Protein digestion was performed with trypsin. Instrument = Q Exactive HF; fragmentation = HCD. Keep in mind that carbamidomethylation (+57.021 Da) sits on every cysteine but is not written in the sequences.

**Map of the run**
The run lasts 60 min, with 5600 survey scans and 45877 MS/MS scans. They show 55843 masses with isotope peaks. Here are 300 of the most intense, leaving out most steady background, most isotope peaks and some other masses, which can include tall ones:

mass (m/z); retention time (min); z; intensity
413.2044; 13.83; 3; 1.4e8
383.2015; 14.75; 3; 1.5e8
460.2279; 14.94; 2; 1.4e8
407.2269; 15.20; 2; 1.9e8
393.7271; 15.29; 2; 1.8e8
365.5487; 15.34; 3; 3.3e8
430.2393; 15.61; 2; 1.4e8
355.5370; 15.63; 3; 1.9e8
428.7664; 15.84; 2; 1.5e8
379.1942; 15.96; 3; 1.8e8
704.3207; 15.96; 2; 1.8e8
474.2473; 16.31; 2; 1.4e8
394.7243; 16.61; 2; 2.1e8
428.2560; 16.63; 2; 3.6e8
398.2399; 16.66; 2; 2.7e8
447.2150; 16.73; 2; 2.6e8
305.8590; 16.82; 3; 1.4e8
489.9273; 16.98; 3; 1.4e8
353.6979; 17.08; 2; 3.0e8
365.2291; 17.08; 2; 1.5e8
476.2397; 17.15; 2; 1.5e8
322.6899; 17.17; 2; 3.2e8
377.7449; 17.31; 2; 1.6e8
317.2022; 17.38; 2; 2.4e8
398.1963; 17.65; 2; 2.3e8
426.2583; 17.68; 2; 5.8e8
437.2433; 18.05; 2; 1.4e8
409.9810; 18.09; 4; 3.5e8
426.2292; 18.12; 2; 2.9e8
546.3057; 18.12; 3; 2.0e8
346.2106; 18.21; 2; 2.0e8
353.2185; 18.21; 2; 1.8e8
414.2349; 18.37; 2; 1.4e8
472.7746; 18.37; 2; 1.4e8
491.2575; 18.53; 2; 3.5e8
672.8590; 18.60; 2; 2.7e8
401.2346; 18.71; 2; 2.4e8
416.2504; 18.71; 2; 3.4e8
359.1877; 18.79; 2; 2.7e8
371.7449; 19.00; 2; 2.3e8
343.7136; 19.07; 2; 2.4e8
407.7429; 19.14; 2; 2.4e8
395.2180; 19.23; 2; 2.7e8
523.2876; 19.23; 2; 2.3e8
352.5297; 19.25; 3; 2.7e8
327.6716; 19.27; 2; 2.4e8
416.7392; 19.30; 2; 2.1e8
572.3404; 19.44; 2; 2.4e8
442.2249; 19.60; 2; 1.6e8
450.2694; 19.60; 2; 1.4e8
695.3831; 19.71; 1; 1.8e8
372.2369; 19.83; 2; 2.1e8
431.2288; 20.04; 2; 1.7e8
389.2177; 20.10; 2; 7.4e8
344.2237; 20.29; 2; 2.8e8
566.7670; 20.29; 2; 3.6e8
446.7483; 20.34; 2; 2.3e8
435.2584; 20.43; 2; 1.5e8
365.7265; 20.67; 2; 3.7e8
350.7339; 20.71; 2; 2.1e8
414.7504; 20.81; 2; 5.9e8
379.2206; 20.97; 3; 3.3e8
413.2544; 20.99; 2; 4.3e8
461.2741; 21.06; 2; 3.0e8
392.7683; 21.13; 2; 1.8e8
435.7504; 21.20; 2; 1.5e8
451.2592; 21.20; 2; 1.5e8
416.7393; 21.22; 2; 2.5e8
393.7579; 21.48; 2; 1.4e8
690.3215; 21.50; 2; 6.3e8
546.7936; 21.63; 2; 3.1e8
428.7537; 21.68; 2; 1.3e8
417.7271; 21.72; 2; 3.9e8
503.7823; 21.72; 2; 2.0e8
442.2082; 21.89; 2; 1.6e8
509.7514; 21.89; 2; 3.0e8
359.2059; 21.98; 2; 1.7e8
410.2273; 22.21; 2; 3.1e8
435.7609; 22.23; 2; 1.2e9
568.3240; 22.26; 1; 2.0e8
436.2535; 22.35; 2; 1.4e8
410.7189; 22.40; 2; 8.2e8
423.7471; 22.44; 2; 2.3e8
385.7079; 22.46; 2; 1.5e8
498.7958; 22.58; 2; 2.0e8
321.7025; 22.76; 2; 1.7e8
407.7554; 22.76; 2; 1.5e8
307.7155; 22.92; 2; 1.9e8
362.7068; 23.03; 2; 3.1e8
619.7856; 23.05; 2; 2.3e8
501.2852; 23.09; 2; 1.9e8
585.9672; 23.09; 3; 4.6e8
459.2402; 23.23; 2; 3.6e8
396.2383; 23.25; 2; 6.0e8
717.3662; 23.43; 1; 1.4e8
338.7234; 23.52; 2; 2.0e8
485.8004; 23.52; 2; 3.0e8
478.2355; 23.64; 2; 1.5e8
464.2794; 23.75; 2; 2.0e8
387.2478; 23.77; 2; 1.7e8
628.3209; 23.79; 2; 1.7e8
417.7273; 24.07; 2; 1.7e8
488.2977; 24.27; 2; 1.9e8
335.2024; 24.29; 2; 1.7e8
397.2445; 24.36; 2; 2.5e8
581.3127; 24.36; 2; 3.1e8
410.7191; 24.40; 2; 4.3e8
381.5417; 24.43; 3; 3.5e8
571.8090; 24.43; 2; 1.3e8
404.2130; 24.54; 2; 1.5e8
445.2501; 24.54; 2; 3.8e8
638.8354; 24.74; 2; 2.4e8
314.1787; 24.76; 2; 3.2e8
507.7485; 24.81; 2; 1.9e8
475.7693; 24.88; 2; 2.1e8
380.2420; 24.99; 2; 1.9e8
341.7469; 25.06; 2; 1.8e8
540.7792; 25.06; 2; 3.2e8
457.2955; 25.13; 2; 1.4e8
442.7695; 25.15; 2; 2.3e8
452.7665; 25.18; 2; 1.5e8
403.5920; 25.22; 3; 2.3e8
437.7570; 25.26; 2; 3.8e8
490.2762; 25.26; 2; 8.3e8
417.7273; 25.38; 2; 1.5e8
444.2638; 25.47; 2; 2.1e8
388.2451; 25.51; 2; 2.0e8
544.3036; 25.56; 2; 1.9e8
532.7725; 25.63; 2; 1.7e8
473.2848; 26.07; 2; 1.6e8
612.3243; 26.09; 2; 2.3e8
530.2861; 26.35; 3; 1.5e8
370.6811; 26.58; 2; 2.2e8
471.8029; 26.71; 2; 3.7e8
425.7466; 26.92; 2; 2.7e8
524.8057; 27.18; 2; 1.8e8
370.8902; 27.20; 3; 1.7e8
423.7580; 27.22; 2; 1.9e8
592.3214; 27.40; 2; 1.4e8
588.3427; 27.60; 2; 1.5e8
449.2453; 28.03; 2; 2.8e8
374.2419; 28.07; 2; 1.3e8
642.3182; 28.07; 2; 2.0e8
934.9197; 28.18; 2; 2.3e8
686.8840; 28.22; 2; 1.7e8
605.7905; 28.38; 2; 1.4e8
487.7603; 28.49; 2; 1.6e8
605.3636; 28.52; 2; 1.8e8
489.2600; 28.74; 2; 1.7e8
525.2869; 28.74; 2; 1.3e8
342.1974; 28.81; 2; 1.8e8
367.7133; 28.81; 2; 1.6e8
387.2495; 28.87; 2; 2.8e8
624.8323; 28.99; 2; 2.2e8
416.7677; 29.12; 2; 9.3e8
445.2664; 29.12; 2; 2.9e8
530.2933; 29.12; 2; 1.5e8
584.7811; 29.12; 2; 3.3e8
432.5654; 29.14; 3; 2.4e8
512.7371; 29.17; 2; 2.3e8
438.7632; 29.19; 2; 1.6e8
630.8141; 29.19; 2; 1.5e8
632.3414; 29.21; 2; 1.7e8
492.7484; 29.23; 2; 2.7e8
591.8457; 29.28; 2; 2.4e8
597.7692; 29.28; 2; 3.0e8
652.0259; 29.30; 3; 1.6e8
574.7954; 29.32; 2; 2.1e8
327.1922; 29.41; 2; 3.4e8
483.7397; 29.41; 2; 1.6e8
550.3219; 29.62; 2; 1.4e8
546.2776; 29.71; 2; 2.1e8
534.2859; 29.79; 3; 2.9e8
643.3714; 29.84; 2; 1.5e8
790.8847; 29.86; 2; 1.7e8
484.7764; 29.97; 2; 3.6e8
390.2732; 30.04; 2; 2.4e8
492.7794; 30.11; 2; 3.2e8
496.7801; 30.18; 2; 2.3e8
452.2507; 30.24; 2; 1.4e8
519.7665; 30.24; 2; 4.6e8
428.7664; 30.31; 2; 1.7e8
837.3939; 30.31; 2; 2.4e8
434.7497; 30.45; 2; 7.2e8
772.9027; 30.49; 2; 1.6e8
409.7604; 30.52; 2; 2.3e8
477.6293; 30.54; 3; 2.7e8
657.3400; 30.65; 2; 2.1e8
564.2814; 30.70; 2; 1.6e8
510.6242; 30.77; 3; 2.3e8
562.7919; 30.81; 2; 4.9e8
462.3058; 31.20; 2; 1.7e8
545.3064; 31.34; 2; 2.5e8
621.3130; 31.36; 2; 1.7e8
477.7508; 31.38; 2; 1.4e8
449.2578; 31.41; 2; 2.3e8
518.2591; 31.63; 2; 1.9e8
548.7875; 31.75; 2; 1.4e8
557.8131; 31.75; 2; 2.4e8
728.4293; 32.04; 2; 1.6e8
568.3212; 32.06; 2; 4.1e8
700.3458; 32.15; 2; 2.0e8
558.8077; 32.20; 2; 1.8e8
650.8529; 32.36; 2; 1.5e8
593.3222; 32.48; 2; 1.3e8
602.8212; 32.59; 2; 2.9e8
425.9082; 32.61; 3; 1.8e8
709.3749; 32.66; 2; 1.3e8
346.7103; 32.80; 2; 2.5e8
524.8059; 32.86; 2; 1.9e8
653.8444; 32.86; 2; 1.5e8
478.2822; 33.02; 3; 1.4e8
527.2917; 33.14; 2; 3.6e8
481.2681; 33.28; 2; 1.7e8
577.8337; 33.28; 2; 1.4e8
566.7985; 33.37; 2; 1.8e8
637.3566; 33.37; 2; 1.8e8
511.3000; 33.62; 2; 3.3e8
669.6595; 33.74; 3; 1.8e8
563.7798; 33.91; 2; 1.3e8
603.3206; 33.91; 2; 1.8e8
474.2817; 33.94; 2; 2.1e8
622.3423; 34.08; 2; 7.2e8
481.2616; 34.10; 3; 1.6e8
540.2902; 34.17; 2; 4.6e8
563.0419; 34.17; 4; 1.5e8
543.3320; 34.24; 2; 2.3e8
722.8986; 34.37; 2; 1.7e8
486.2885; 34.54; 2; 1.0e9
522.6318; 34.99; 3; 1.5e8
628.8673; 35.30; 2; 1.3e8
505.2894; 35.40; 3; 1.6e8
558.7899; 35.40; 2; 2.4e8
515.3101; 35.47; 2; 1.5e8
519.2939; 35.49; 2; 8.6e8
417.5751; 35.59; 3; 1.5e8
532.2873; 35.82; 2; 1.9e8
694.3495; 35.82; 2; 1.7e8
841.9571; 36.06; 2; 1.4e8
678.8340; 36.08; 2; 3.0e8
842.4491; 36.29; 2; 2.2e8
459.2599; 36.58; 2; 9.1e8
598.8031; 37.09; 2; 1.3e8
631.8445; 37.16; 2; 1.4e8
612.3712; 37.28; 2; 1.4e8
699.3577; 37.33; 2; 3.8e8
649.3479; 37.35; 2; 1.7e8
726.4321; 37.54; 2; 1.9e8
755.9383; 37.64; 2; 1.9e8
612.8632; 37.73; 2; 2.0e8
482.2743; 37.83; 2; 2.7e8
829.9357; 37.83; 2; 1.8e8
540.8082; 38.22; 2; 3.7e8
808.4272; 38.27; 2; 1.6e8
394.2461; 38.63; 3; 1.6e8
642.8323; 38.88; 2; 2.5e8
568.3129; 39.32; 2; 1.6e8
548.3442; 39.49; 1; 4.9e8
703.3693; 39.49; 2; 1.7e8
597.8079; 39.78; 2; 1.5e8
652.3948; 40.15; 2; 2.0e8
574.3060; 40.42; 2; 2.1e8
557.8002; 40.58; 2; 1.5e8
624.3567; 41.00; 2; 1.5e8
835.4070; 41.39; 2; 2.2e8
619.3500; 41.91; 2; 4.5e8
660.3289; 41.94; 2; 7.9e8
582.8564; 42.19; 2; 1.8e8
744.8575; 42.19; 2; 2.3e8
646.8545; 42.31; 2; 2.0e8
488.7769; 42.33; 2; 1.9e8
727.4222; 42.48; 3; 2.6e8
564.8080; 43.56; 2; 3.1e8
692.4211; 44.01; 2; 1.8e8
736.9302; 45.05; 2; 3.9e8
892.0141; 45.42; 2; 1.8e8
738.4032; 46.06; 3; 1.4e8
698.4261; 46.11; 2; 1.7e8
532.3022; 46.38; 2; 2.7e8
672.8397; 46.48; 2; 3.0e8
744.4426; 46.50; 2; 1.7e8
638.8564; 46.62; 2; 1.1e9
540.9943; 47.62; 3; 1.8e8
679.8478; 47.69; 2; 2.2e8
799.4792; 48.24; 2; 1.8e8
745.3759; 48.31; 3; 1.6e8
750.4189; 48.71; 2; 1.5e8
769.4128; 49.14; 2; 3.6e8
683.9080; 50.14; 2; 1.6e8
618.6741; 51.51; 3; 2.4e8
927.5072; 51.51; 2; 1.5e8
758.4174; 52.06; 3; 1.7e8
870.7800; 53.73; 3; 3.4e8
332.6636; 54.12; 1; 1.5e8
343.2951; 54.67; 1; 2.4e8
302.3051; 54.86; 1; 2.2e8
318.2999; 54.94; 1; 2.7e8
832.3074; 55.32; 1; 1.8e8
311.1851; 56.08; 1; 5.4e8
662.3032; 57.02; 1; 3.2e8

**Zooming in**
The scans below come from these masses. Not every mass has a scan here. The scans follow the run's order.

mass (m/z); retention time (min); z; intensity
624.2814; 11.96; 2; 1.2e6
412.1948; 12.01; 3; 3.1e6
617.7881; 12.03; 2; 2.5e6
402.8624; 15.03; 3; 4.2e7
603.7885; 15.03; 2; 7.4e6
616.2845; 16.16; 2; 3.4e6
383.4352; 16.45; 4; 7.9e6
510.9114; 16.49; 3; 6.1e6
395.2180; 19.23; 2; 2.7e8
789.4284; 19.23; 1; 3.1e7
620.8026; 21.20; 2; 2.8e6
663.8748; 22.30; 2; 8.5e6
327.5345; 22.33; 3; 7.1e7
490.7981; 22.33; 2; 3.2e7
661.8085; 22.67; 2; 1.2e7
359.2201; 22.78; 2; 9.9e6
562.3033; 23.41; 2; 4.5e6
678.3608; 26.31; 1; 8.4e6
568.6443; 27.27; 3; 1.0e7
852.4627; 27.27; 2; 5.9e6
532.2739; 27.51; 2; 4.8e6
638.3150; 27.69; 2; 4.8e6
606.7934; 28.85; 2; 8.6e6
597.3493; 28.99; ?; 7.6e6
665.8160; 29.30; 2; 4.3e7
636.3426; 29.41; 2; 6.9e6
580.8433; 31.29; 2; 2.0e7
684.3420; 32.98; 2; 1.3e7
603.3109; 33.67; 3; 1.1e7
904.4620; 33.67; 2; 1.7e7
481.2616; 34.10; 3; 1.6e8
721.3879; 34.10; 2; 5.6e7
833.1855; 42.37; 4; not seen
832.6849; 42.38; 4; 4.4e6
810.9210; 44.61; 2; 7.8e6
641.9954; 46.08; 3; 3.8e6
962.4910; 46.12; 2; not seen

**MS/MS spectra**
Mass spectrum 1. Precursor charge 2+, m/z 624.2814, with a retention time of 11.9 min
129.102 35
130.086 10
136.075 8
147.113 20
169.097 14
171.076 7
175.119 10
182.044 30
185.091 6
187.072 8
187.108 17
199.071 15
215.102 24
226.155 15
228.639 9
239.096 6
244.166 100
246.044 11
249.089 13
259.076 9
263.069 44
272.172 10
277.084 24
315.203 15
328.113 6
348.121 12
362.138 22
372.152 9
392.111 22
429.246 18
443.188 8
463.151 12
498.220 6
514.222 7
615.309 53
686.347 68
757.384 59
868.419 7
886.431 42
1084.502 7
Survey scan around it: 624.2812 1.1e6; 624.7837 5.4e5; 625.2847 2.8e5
Matches:
1. VDM[+15.9949]EAAGENAPK: 0.99
Annotation: y1-H2O (129.102), y1-NH3 (130.086), y1 (147.113), internal AP (169.097), internal GE (187.072), a2 (187.108), b2 (215.102), y2-H2O (226.155), y2 (244.166), internal M[+15.9949]E-CO (249.089), internal M[+15.9949]E-H2O (259.076), internal DM[+15.9949] (263.069), internal M[+15.9949]E (277.084), y3 (315.203), internal M[+15.9949]EA (348.121), b3 (362.138), internal AGEN (372.152), internal DM[+15.9949]E (392.111), y4 (429.246), internal DM[+15.9949]EA (463.151), b5-CH4SO (498.220), y6 (615.309), y7 (686.347), y8 (757.384), y9-H2O (868.419), y9 (886.431)

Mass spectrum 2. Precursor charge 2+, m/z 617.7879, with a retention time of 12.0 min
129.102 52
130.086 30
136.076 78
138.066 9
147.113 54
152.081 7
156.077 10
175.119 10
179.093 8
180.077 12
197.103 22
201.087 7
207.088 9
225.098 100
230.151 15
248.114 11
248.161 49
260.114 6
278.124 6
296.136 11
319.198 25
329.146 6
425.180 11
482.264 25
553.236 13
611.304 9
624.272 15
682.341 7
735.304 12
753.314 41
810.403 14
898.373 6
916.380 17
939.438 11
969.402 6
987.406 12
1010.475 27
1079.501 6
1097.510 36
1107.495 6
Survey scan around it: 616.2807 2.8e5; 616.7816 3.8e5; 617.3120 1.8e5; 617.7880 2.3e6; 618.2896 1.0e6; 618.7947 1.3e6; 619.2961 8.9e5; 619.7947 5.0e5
Matches:
1. HSAEGAAEYATK: 0.99
Annotation: y1-H2O (129.102), y1-NH3 (130.086), immonium Y (136.076), y1 (147.113), a2 (197.103), internal AE (201.087), b2-H2O (207.088), b2 (225.098), y2-H2O (230.151), y2 (248.161), b3-H2O (278.124), b3 (296.136), y3 (319.198), internal AEGA (329.146), b4 (425.180), y4 (482.264), b6 (553.236), y5 (611.304), b7 (624.272), y6 (682.341), b8-H2O (735.304), b8 (753.314), y8 (810.403), b9-H2O (898.373), b9 (916.380), y9 (939.438), b10-H2O (969.402), b10 (987.406), y10 (1010.475), y11-H2O (1079.501), y11 (1097.510)

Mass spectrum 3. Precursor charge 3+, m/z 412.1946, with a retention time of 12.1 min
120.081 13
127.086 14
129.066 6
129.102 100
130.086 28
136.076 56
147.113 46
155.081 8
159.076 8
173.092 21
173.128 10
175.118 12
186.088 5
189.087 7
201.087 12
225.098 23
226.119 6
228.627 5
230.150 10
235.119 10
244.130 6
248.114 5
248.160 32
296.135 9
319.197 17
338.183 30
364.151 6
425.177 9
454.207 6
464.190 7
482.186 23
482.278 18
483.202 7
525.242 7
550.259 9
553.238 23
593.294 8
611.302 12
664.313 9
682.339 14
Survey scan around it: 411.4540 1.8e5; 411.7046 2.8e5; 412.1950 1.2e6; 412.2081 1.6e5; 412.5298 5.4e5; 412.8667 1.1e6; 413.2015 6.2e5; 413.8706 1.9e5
The same neutral mass as scan 2, in a different charge state and at about the same time. Shared peaks include scan 2's b3, b4, b6, y1, y2, y3, y5 and y6.
Matches:
1. HSAEGAAEYATK: 0.99
Annotation: internal GA (129.066), y1-H2O (129.102), y1-NH3 (130.086), immonium Y (136.076), y1 (147.113), internal AT-H2O (155.081), internal SA (159.076), internal AT (173.092), internal AE (201.087), b2 (225.098), y2-H2O (230.150), y2 (248.160), b3 (296.135), y3 (319.197), internal AEY (364.151), b4 (425.177), b5-H2O (464.190), a6 (525.242), b6 (553.238), y5-H2O (593.294), y5 (611.302), y6 (682.339)

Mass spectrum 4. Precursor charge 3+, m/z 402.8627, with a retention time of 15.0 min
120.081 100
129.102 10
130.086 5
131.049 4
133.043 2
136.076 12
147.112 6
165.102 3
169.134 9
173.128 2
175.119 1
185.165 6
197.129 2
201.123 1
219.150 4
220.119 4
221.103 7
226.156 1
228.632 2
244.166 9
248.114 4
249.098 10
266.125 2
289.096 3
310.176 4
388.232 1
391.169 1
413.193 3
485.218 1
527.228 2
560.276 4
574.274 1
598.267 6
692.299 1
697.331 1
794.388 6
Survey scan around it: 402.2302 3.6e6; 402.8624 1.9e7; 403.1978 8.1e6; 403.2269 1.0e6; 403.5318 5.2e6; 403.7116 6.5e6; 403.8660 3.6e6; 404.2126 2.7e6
Matches:
1. FQHPVAGCYK: 0.99
Annotation: immonium F (120.081), y1-H2O (129.102), y1-NH3 (130.086), immonium C(cam) (133.043), immonium Y (136.076), y1 (147.112), internal PV-CO (169.134), internal PV (197.129), internal QH (266.125), internal AGC (289.096), y2 (310.176), b3 (413.193), internal PVAGC (485.218), y4 (527.228), y5 (598.267), y6 (697.331), y7 (794.388)

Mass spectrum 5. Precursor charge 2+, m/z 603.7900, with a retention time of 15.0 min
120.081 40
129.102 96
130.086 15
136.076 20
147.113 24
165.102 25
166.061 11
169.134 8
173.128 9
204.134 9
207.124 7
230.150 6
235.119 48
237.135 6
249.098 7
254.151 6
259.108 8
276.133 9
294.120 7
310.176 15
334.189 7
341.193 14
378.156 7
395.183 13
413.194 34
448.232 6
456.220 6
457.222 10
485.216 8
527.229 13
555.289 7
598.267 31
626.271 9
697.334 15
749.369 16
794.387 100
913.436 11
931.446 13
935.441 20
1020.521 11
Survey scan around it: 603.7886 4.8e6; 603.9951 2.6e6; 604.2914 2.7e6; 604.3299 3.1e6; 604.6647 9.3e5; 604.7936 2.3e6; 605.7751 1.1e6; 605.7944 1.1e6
Same neutral mass as scan 4, at another charge and at about the same time. The peaks in common include scan 4's b3, y1, y2, y4, y5, y6 and y7.
Matches:
1. FQHPVAGCYK: 0.99
Annotation: immonium F (120.081), y1-H2O (129.102), y1-NH3 (130.086), immonium Y (136.076), y1 (147.113), internal HP-CO (207.124), internal HP (235.119), b2-NH3 (259.108), b2 (276.133), y2 (310.176), internal HPV (334.189), b3-H2O (395.183), b3 (413.194), internal PVAGC (485.216), y4 (527.229), y5 (598.267), y6 (697.334), y7 (794.387), y8 (931.446)
Looks chimeric with: TKPHVNIGTIGHVDHGK [z=3] - y2 (204.134), b2 (230.150), y3 (341.193), y4 (456.220), y5 (555.289), y7 (749.369), y10 (1020.521)

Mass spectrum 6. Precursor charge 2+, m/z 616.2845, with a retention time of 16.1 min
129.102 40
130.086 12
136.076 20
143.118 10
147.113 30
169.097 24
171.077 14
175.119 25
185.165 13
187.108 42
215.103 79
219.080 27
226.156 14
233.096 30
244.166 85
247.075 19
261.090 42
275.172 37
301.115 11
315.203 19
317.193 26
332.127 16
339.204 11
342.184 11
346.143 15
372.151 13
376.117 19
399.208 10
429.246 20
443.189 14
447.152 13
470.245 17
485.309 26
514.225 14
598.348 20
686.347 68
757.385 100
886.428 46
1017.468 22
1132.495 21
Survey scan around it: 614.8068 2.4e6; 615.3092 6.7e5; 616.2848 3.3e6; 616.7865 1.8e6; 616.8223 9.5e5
Against scan 1, the neutral mass is about 15.99 Da lighter. Recurring here: scan 1's b2, y1, y2, y3, y4, y7, y8 and y9. Shifted by that mass: scan 1's b3 to 346.143.
Matches:
1. VDMEAAGENAPK: 0.99
Annotation: y1-H2O (129.102), y1-NH3 (130.086), y1 (147.113), internal AP (169.097), a2 (187.108), b2 (215.103), internal DM-CO (219.080), y2-H2O (226.156), internal ME-CO (233.096), y2 (244.166), internal DM (247.075), internal ME (261.090), internal GEN (301.115), y3 (315.203), internal MEA (332.127), b3 (346.143), internal AGEN (372.151), internal DME (376.117), y4 (429.246), internal DMEA (447.152), y7 (686.347), y8 (757.385), y9 (886.428), y10 (1017.468), y11 (1132.495)

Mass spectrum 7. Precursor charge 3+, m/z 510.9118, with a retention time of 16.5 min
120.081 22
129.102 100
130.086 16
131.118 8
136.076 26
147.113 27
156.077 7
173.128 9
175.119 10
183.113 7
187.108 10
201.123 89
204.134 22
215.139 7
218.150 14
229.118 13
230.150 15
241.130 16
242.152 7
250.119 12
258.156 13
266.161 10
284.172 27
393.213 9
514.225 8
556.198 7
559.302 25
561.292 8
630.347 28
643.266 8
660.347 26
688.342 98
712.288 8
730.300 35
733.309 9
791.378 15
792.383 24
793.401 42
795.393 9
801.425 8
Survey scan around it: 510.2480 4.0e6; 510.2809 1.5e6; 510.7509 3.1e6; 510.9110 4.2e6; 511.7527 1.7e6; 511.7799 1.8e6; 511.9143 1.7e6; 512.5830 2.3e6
Matches:
1. TRPFGEISEDDHK: 0.99
Annotation: immonium F (120.081), y1-H2O (129.102), y1-NH3 (130.086), y1 (147.113), b2-NH3 (241.130), b2 (258.156), y2-H2O (266.161), y2 (284.172), y4 (514.225), b5 (559.302), y5 (643.266), a6 (660.347), b6 (688.342), y6-H2O (712.288), y6 (730.300), b7 (801.425)

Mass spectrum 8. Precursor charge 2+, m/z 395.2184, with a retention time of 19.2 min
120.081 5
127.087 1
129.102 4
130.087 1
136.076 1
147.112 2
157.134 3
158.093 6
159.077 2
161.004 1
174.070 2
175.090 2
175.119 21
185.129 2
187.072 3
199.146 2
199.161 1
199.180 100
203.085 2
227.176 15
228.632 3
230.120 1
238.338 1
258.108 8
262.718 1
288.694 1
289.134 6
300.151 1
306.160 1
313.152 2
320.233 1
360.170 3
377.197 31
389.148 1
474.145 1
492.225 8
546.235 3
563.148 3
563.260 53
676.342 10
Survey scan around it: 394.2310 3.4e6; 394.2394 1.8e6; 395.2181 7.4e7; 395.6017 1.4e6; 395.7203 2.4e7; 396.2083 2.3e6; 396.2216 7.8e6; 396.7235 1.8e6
Matches:
1. LIADAMR: 0.99
Annotation: internal IA-CO (157.134), y1-NH3 (158.093), internal AD-CO (159.077), internal AM-CO (175.090), y1 (175.119), internal IA (185.129), internal AD (187.072), a2 (199.180), internal AM (203.085), b2 (227.176), internal ADA (258.108), y2-NH3 (289.134), y2 (306.160), y3-NH3 (360.170), y3 (377.197), internal ADAM (389.148), y4 (492.225), y5-NH3 (546.235), y5 (563.260), y6 (676.342)

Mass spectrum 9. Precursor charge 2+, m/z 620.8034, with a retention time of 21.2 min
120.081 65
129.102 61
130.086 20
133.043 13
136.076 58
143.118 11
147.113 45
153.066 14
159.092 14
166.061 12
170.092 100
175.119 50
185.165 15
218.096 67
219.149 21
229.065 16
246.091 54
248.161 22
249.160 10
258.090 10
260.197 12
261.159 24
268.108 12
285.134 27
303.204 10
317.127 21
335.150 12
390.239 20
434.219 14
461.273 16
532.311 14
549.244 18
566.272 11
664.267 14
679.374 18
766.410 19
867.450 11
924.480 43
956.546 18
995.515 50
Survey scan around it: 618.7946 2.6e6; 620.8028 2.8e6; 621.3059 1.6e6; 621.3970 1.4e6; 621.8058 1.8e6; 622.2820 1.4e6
Matches:
1. NMAGTSFAASGVK: 0.99
Annotation: immonium F (120.081), y1-H2O (129.102), y1-NH3 (130.086), y1 (147.113), a2 (218.096), b2-NH3 (229.065), b2 (246.091), y3 (303.204), b3 (317.127), y4 (390.239), y5 (461.273), y6 (532.311), y7 (679.374), y8 (766.410), y9 (867.450), y10 (924.480), y11 (995.515)

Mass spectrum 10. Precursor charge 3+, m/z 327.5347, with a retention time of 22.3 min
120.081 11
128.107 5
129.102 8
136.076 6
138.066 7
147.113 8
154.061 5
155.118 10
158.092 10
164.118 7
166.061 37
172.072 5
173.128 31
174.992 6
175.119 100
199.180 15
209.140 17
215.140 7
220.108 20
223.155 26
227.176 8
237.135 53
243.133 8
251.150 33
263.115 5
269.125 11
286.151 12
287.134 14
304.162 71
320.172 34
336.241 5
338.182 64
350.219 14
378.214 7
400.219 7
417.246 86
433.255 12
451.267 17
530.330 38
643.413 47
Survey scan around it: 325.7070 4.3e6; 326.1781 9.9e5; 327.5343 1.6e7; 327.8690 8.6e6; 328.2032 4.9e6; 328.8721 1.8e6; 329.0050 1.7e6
Matches:
1. TVHLIIER: 0.99
Annotation: y1-NH3 (158.092), a2 (173.128), y1 (175.119), internal LI-CO (199.180), internal VH-CO (209.140), internal IE-CO (215.140), internal HL-CO (223.155), internal LI (227.176), internal VH (237.135), internal IE (243.133), internal HL (251.150), y2-H2O (286.151), y2-NH3 (287.134), y2 (304.162), b3-H2O (320.172), b3 (338.182), internal VHL (350.219), y3-NH3 (400.219), y3 (417.246), b4-H2O (433.255), b4 (451.267), y4 (530.330), y5 (643.413)

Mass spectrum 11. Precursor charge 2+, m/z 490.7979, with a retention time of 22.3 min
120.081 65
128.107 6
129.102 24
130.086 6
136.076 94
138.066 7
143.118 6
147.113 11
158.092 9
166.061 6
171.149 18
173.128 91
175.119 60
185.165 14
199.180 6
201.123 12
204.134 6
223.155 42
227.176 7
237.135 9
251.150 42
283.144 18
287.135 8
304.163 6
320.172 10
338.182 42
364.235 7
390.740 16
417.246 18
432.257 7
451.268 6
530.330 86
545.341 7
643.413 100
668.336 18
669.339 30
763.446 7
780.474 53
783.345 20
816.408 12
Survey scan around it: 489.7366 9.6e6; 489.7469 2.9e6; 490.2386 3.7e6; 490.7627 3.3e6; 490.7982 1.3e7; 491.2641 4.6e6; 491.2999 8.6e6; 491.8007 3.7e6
Same neutral mass as scan 10, in a different charge state and at about the same time. The peaks in common include scan 10's b3, b4, y1, y2, y3, y4 and y5.
Matches:
1. TVHLIIER: 0.99
Annotation: y1-NH3 (158.092), a2 (173.128), y1 (175.119), internal LI-CO (199.180), b2 (201.123), internal HL-CO (223.155), internal LI (227.176), internal VH (237.135), internal HL (251.150), y2-NH3 (287.135), y2 (304.163), b3-H2O (320.172), b3 (338.182), internal HLI (364.235), y6++ (390.740), y3 (417.246), b4 (451.268), y4 (530.330), y5 (643.413), y6-NH3 (763.446), y6 (780.474)

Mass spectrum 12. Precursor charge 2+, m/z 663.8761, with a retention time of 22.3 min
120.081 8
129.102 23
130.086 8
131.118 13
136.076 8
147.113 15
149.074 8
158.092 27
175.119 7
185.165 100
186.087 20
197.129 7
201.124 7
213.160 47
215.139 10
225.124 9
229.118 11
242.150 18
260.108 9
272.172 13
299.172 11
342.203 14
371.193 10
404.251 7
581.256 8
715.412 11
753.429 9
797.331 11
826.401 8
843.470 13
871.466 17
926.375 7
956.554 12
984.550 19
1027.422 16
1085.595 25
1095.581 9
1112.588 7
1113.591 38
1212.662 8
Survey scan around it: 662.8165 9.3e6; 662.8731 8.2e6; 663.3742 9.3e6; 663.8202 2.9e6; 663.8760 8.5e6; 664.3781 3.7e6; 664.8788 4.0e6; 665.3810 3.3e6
Matches:
1. IQELQTQTIPR: 0.90
Annotation: y1-NH3 (158.092), y1 (175.119), b2-NH3 (225.124), b2 (242.150), y2 (272.172), y5-NH3++ (299.172), b3 (371.193), y6 (715.412), y7 (843.470), y8 (956.554), y9 (1085.595)
Looks chimeric with: NALTESEGDFDK [z=2] - y1 (147.113), b2 (186.087), y5 (581.256), y7 (797.331), y8 (926.375), y9 (1027.422)

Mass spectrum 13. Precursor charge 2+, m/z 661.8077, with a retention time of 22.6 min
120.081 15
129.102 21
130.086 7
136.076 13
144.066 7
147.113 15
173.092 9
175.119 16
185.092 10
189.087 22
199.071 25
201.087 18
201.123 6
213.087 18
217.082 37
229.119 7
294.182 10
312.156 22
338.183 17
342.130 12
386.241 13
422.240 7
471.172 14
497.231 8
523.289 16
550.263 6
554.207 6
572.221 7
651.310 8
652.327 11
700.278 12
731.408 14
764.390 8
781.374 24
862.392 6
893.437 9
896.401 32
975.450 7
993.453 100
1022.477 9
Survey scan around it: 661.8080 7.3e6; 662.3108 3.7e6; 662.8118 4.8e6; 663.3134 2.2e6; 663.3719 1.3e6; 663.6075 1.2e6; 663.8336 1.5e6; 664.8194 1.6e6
Matches:
1. DTIPDEETQFK: 0.99
Annotation: immonium F (120.081), y1-H2O (129.102), y1-NH3 (130.086), y1 (147.113), internal PD-CO (185.092), a2 (189.087), b2-H2O (199.071), internal PD (213.087), b2 (217.082), y2 (294.182), b3-H2O (312.156), internal PDE (342.130), y3 (422.240), internal PDEE (471.172), y8++ (497.231), y4 (523.289), internal PDEET (572.221), y5 (652.327), internal PDEETQ (700.278), y6 (781.374), y7 (896.401), y8-H2O (975.450), y8 (993.453)

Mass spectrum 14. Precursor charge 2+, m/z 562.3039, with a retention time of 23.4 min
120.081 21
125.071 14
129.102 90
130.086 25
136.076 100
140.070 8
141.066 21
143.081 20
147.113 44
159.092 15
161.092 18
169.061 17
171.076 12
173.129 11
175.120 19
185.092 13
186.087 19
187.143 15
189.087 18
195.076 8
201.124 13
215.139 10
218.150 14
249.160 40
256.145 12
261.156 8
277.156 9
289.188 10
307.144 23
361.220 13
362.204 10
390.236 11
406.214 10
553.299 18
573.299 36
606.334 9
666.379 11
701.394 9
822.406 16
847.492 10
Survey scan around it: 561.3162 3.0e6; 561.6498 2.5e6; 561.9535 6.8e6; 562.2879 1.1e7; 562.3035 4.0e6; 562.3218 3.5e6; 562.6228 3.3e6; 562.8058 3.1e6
Matches:
1. QTDLLYTAAK: 0.99
Annotation: y1-H2O (129.102), y1-NH3 (130.086), immonium Y (136.076), y1 (147.113), y2-NH3 (201.124), y2 (218.150), y5++ (277.156), y3 (289.188), y4 (390.236), y5 (553.299), y6 (666.379)

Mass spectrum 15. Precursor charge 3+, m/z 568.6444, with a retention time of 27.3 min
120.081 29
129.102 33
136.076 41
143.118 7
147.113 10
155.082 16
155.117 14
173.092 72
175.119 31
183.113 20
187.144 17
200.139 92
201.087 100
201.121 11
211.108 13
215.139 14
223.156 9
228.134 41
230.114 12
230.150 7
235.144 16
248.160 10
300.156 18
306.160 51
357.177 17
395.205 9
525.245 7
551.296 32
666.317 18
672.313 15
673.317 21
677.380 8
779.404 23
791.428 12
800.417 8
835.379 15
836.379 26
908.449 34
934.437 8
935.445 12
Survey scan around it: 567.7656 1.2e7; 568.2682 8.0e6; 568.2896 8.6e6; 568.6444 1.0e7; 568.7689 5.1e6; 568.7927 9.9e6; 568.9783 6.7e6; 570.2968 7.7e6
Matches:
1. TKDLIDNINSSAAITK: 0.90
Annotation: y1-H2O (129.102), y1 (147.113), b3++ (173.092), b2 (230.150), y2 (248.160), y7 (677.380), b15++ (779.404), y8 (791.428), b7 (800.417)

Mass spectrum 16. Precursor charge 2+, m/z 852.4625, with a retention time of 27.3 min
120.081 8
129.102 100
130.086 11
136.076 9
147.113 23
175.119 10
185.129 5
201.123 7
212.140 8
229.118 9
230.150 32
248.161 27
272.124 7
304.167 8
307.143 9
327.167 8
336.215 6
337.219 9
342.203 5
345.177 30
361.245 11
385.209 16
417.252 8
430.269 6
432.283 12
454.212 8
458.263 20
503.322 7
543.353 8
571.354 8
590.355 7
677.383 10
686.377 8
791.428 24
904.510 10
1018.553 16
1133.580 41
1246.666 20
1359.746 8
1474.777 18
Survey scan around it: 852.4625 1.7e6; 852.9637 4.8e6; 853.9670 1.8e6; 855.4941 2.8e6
The same neutral mass as scan 15, at another charge and at about the same time. The peaks in common include scan 15's b2, y1, y2, y7 and y8.
Matches:
1. TKDLIDNINSSAAITK: 0.99
Annotation: y1-H2O (129.102), y1-NH3 (130.086), y1 (147.113), internal AI (185.129), internal DL-CO (201.123), b2-H2O (212.140), internal DL (229.118), b2 (230.150), y2 (248.161), b3-H2O (327.167), internal DLI (342.203), b3 (345.177), y3 (361.245), a4 (430.269), y4 (432.283), b4 (458.263), y5 (503.322), y6 (590.355), y7 (677.383), b6 (686.377), y8 (791.428), y9 (904.510), y10 (1018.553), y11 (1133.580), y12 (1246.666), y13 (1359.746), y14 (1474.777)

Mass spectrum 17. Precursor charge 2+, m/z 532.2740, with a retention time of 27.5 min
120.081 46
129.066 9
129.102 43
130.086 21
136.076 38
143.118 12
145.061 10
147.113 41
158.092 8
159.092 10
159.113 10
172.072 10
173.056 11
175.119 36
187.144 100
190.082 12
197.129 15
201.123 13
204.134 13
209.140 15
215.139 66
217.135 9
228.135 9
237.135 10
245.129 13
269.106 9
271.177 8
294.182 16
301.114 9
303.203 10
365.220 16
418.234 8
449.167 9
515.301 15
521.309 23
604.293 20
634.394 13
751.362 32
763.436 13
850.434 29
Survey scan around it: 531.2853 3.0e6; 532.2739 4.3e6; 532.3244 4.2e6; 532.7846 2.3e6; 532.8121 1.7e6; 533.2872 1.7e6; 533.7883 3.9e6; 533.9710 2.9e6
Matches:
1. N[+0.9840]GQELGVAFK: 0.95
Annotation: immonium F (120.081), y1-H2O (129.102), y1-NH3 (130.086), a2 (145.061), y1 (147.113), b2 (173.056), internal GVA (228.135), y2 (294.182), b3 (301.114), y3 (365.220), y5 (521.309), y6 (634.394), y7 (763.436)

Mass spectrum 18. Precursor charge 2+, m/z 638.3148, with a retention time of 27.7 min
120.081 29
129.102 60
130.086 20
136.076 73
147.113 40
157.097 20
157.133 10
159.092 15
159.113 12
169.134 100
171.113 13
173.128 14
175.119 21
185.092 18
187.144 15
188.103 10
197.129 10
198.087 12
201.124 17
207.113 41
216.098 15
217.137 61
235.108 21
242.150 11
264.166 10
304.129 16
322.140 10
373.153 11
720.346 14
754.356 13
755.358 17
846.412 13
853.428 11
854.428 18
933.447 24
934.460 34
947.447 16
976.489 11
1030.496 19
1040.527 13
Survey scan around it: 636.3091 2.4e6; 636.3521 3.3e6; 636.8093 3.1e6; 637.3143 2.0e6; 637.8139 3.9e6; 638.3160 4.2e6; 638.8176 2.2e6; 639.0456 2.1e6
Matches:
1. AYSVVCGSFGVK picked at isotope +2: 0.75
Annotation: immonium F (120.081), y1-H2O (129.102), y1-NH3 (130.086), immonium Y (136.076), y1 (147.113), a2 (207.113), b2 (235.108), b3-H2O (304.129), b3 (322.140), y7 (754.356), y7 iso1 (755.358), y8 (853.428), y8 iso1 (854.428)

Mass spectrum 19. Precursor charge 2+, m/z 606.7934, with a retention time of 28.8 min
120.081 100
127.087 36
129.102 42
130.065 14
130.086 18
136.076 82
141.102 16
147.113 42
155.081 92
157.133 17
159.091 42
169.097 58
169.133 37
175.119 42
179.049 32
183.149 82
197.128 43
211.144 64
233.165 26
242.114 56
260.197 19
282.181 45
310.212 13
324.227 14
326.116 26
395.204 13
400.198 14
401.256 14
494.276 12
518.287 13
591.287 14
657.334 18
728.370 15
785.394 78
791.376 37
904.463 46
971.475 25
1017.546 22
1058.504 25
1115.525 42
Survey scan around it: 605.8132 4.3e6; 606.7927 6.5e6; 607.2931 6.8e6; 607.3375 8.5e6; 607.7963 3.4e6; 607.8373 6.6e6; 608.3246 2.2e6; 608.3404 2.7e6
Matches:
1. PGSWGAYVGYR: 0.99
Annotation: a2 (127.087), immonium Y (136.076), b2 (155.081), immonium W (159.091), y1 (175.119), b3 (242.114), y3 (395.204), y4 (494.276), y5 (657.334), y6 (728.370), y7 (785.394), y8 (971.475), y9 (1058.504), y10 (1115.525)

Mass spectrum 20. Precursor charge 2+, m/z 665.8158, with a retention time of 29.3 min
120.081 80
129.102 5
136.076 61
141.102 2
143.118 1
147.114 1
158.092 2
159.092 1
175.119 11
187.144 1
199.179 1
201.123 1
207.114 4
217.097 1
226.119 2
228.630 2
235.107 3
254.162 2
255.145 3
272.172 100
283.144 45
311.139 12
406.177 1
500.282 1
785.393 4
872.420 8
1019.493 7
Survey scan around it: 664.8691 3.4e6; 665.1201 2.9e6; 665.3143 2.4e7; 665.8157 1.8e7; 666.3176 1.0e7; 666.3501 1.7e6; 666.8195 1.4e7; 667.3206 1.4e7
Matches:
1. FYFSGNNIDPR picked at isotope +1: 0.99
Annotation: immonium F (120.081), immonium Y (136.076), y1-NH3 (158.092), y1 (175.119), internal FS-CO (207.114), internal FS-H2O (217.097), internal FS (235.107), y2-H2O (254.162), y2-NH3 (255.145), y2 (272.172), a2 (283.144), b2 (311.139), y4 (500.282), y7 (785.393), y8 (872.420), y9 (1019.493)

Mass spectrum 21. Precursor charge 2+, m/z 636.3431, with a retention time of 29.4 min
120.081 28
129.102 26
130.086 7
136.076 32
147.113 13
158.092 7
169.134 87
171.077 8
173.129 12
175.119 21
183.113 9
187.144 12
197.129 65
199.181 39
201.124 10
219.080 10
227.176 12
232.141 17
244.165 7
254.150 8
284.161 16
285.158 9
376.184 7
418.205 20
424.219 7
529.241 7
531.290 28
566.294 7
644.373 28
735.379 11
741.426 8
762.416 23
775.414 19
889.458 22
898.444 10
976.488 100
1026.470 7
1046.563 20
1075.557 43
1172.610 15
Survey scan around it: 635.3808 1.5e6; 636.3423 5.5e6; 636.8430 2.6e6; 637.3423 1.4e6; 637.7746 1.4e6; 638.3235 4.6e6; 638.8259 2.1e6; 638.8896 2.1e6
Matches:
1. VPVSNMILGEGR: 0.99
Annotation: y1-NH3 (158.092), a2 (169.134), y1 (175.119), b2 (197.129), y2 (232.141), internal PVS (284.161), y4 (418.205), internal PVSNM (529.241), y5 (531.290), y6 (644.373), y7 (775.414), y8 (889.458), y9 (976.488), y10 (1075.557), y11 (1172.610)
Looks chimeric with: IIGGGLPVAAYGGK [z=2] - y1 (147.113), b2 (227.176), y4 (424.219), y6 (566.294), y8 (762.416), y12 (1046.563)

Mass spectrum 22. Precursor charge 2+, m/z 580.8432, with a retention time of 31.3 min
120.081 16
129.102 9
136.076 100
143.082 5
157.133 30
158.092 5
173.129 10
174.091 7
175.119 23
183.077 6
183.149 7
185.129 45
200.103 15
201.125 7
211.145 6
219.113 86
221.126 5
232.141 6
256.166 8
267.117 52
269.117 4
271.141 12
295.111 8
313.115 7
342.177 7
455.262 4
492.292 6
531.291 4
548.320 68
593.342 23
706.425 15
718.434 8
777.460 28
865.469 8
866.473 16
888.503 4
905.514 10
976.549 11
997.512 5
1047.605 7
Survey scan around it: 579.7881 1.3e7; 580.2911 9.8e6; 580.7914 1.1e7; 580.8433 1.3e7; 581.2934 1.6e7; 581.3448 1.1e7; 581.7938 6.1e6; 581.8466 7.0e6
Matches:
1. IAAQAITFIGR: 0.99
Annotation: immonium F (120.081), a2 (157.133), y1-NH3 (158.092), y1 (175.119), b2 (185.129), y2 (232.141), b3 (256.166), internal AAQ (271.141), internal AAQA (342.177), b5 (455.262), y4 (492.292), y5 (593.342), y6 (706.425), y7 (777.460), y8-NH3 (888.503), y8 (905.514), y9 (976.549), y10 (1047.605)

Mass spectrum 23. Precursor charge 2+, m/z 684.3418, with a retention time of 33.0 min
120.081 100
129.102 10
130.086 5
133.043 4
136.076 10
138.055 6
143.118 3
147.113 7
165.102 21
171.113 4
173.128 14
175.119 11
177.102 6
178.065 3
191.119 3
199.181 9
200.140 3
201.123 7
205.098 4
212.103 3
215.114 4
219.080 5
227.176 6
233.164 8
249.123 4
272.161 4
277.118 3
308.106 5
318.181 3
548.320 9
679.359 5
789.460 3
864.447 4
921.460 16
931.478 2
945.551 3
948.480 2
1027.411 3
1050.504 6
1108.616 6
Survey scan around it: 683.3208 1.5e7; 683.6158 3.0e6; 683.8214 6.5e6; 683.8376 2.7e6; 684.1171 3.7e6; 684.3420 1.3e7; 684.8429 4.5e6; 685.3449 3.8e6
Matches:
1. TLGSSATDGEITSK picked at isotope +1: 0.20
2. ILIDCGMFQGGR picked at isotope +1: 0.10
Annotation (first sequence): y1-H2O (129.102), y1-NH3 (130.086), y1 (147.113), b3 (272.161), y9 (921.460)

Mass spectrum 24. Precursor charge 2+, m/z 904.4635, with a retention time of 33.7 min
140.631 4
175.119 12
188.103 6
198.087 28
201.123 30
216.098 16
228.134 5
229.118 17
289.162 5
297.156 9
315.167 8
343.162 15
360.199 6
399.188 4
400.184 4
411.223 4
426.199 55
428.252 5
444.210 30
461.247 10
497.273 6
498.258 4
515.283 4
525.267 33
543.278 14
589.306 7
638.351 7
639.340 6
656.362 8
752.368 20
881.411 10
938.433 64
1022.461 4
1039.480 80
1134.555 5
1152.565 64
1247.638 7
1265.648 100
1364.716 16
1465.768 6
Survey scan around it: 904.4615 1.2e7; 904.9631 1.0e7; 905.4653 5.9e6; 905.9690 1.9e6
Matches:
1. DINTVLLTGEYQTANR: 0.99
Annotation: y1 (175.119), internal NT-CO (188.103), internal NT-H2O (198.087), a2 (201.123), internal NT (216.098), internal IN (228.134), b2 (229.118), y2 (289.162), a3 (315.167), b3 (343.162), y3 (360.199), b4-H2O (426.199), internal INTV (428.252), b4 (444.210), y4 (461.247), a5 (515.283), b5-H2O (525.267), b5 (543.278), y5 (589.306), b6-H2O (638.351), b6-NH3 (639.340), b6 (656.362), y6 (752.368), y7 (881.411), y8 (938.433), y9-NH3 (1022.461), y9 (1039.480), y10-H2O (1134.555), y10 (1152.565), y11-H2O (1247.638), y11 (1265.648), y12 (1364.716), y13 (1465.768)

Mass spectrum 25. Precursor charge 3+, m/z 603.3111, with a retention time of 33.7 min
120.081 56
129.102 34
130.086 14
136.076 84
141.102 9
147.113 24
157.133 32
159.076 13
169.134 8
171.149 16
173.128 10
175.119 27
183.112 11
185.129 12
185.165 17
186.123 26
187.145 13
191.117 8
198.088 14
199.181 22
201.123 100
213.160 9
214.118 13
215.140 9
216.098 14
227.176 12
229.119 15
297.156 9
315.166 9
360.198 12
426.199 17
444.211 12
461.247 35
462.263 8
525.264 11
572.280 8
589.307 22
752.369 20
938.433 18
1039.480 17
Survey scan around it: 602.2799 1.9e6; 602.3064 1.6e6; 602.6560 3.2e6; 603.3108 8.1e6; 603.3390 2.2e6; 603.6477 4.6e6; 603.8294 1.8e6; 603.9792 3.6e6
The same neutral mass as scan 24, at another charge and at about the same time. Recurring here: that scan's b4, y1, y3, y4, y5, y6, y8 and y9.
Matches:
1. DINTVLLTGEYQTANR: 0.99
Annotation: immonium Y (136.076), internal TG (159.076), y1 (175.119), internal VL-CO (185.165), internal LT-CO (187.145), internal NT-H2O (198.088), internal LL-CO (199.181), a2 (201.123), internal VL (213.160), internal LT (215.140), internal NT (216.098), internal LL (227.176), b2 (229.119), a3 (315.166), y3 (360.198), b4-H2O (426.199), b4 (444.211), y4 (461.247), b5-H2O (525.264), y5-NH3 (572.280), y5 (589.307), y6 (752.369), y8 (938.433), y9 (1039.480)

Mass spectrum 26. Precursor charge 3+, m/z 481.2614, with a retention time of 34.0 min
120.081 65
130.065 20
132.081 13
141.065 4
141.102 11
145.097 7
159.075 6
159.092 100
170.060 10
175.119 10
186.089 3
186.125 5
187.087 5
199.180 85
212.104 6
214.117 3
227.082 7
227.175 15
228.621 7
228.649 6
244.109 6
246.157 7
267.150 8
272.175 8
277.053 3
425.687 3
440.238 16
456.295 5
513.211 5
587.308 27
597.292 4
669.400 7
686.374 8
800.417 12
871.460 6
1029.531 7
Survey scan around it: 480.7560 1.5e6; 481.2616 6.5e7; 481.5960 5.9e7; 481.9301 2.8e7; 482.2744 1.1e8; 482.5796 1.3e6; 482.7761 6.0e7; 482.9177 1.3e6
Matches:
1. LLWGTANVFGHAR: 0.99
Annotation: immonium F (120.081), internal GT-H2O (141.065), internal GT (159.075), immonium W (159.092), y1 (175.119), internal AN (186.089), internal NV-CO (186.125), a2 (199.180), internal NV (214.117), b2 (227.175), internal WG (244.109), y2 (246.157), y4 (440.238), y5 (587.308), y6 (686.374), y7 (800.417), y8 (871.460), y10 (1029.531)

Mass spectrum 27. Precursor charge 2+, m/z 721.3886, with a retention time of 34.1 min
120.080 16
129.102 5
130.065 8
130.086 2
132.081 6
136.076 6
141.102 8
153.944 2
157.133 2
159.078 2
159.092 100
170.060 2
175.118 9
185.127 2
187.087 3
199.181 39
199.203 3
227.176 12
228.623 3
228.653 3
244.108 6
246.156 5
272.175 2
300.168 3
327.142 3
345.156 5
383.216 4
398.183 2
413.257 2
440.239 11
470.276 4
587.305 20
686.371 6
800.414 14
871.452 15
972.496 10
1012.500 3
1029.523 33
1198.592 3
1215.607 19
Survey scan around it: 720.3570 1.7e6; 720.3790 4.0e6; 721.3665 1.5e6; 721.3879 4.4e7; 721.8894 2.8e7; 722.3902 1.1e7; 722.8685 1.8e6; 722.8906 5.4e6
Same neutral mass as scan 26, in a different charge state and at about the same time. Shared peaks include that scan's y1, y2, y4, y5, y6, y7, y8 and y10.
Matches:
1. LLWGTANVFGHAR: 0.99
Annotation: immonium F (120.080), internal GT (159.078), immonium W (159.092), y1 (175.118), a2 (199.181), b2 (227.176), internal WG (244.108), y2 (246.156), internal LW-CO (272.175), internal LW (300.168), internal WGT (345.156), y3 (383.216), b3 (413.257), y4 (440.239), b4 (470.276), y5 (587.305), y6 (686.371), y7 (800.414), y8 (871.452), y9 (972.496), y10-NH3 (1012.500), y10 (1029.523), y11-NH3 (1198.592), y11 (1215.607)

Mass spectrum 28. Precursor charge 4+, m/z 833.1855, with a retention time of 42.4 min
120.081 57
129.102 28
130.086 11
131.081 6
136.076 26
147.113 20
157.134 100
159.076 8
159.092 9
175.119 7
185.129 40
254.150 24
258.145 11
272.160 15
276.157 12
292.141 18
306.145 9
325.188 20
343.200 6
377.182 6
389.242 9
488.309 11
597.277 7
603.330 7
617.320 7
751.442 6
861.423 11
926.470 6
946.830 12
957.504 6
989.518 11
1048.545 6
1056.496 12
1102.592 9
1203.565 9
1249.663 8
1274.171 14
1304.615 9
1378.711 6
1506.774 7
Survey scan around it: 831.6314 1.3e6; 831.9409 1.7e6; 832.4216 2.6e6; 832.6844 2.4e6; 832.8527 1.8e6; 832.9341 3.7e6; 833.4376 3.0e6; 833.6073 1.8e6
Matches:
1. ALSAFPGHPTHWLLGHVQEFLKEEDVLEK picked at isotope +2: 0.99
Annotation: immonium F (120.081), y1-H2O (129.102), y1-NH3 (130.086), internal SA-CO (131.081), y1 (147.113), a2 (157.134), internal SA (159.076), immonium W (159.092), b2 (185.129), b3-H2O (254.150), y2-H2O (258.145), b3 (272.160), y2 (276.157), internal PGH (292.141), internal SAF (306.145), b4-H2O (325.188), b4 (343.200), y3 (389.242), y4 (488.309), y5 (603.330), y7 (861.423), y24+++ (946.830), y8 (989.518), y27+++ (1048.545), y9 (1102.592), y10 (1249.663), y21++ (1274.171), y11 (1378.711), y12 (1506.774)

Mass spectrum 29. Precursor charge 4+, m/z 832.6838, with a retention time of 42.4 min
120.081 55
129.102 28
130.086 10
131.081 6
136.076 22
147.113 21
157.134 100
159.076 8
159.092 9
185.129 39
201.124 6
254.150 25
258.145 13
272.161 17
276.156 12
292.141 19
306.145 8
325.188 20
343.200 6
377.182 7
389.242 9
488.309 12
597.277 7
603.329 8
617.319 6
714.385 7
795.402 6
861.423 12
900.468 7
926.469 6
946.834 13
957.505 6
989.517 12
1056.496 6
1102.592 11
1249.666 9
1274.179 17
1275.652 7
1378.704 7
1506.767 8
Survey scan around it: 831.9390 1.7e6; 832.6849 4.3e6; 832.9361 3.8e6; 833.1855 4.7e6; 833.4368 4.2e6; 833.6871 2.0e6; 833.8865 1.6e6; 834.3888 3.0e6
Matches:
1. ALSAFPGHPTHWLLGHVQEFLKEEDVLEK: 0.99
Annotation: immonium F (120.081), y1-H2O (129.102), y1-NH3 (130.086), internal SA-CO (131.081), y1 (147.113), a2 (157.134), internal SA (159.076), immonium W (159.092), b2 (185.129), internal LS (201.124), b3-H2O (254.150), y2-H2O (258.145), b3 (272.161), y2 (276.156), internal PGH (292.141), internal SAF (306.145), b4-H2O (325.188), b4 (343.200), y3 (389.242), y4 (488.309), y5 (603.329), y7 (861.423), y15++ (900.468), y24+++ (946.834), y8 (989.517), y9 (1102.592), y10 (1249.666), y21++ (1274.179), y11 (1378.704), y12 (1506.767)

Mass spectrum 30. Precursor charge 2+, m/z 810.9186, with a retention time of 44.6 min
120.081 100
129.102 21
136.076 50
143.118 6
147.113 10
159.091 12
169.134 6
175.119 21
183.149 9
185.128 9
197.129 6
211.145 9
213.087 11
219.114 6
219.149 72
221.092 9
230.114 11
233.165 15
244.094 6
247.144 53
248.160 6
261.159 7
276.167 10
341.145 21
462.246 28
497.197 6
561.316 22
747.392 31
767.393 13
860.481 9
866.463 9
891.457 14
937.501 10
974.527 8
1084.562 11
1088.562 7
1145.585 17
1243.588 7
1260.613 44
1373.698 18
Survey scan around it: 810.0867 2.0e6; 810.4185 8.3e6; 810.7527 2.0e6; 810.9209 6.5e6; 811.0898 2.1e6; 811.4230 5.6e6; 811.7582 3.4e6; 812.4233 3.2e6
Matches: not identified

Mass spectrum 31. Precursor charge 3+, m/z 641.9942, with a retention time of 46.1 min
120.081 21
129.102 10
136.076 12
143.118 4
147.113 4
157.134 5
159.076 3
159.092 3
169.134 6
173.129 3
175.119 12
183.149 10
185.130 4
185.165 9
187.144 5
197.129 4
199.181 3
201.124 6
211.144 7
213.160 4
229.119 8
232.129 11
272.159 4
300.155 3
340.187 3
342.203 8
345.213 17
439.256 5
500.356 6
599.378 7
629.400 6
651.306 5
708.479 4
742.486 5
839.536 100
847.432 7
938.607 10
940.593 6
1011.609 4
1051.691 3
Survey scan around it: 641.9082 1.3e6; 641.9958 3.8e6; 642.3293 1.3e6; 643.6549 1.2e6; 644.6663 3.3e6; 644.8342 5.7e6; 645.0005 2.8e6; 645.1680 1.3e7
Matches:
1. LAMQEFMILPVGADNFK: 0.90
Annotation: immonium F (120.081), y1-H2O (129.102), y1 (147.113), a2 (157.134), b2 (185.130), y6 (651.306), y8 (847.432)
Looks chimeric with: LDIVPLEVIIR [z=2] - y1 (175.119), b2 (229.119), b3 (342.203), y4 (500.356), y5 (629.400), y6 (742.486), y7 (839.536), y8 (938.607), y9 (1051.691)

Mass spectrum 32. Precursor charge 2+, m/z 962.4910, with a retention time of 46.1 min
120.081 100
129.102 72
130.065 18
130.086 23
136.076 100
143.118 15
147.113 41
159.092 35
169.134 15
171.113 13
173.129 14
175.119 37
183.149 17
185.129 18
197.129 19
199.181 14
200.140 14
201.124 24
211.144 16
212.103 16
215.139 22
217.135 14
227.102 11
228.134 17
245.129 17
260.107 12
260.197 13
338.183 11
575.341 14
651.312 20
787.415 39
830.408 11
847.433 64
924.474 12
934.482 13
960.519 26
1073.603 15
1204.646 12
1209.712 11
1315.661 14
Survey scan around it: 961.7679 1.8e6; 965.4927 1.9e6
Same neutral mass as scan 31, in a different charge state and at about the same time. Recurring here: that scan's b2, y1, y6 and y8.
Matches:
1. LAMQEFMILPVGADNFK: 0.90
Annotation: immonium F (120.081), y1-H2O (129.102), y1-NH3 (130.086), y1 (147.113), b2 (185.129), internal VGA (228.134), y6 (651.312), y8-NH3 (830.408), y8 (847.433), y9 (960.519), y10 (1073.603), y11 (1204.646)

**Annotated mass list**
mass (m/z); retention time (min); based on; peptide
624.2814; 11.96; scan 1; VDM[+15.9949]EAAGENAPK
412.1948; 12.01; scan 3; HSAEGAAEYATK
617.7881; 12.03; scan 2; HSAEGAAEYATK
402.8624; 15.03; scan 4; FQHPVAGCYK
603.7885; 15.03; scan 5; FQHPVAGCYK
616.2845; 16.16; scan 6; VDMEAAGENAPK
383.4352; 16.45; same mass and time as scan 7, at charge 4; TRPFGEISEDDHK
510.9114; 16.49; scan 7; TRPFGEISEDDHK
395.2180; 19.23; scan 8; LIADAMR
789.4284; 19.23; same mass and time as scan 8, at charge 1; LIADAMR
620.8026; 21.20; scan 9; NMAGTSFAASGVK
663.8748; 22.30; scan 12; IQELQTQTIPR
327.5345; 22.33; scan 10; TVHLIIER
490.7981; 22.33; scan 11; TVHLIIER
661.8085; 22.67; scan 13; DTIPDEETQFK
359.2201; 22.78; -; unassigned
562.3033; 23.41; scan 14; QTDLLYTAAK
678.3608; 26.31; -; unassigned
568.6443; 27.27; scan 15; TKDLIDNINSSAAITK
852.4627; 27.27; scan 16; TKDLIDNINSSAAITK
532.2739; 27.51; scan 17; N[+0.9840]GQELGVAFK
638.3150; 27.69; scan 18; AYSVVCGSFGVK picked at isotope +2 (uncertain)
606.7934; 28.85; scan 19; PGSWGAYVGYR
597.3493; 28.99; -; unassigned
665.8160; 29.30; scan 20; FYFSGNNIDPR picked at isotope +1
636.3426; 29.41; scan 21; VPVSNMILGEGR
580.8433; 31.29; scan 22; IAAQAITFIGR
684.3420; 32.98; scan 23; TLGSSATDGEITSK picked at isotope +1 (only a guess)
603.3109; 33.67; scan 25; DINTVLLTGEYQTANR
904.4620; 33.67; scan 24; DINTVLLTGEYQTANR
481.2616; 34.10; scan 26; LLWGTANVFGHAR
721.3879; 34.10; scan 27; LLWGTANVFGHAR
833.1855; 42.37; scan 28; ALSAFPGHPTHWLLGHVQEFLKEEDVLEK picked at isotope +2
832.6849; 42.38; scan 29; ALSAFPGHPTHWLLGHVQEFLKEEDVLEK
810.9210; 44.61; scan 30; unassigned
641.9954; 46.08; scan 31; LAMQEFMILPVGADNFK
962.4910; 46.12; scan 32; LAMQEFMILPVGADNFK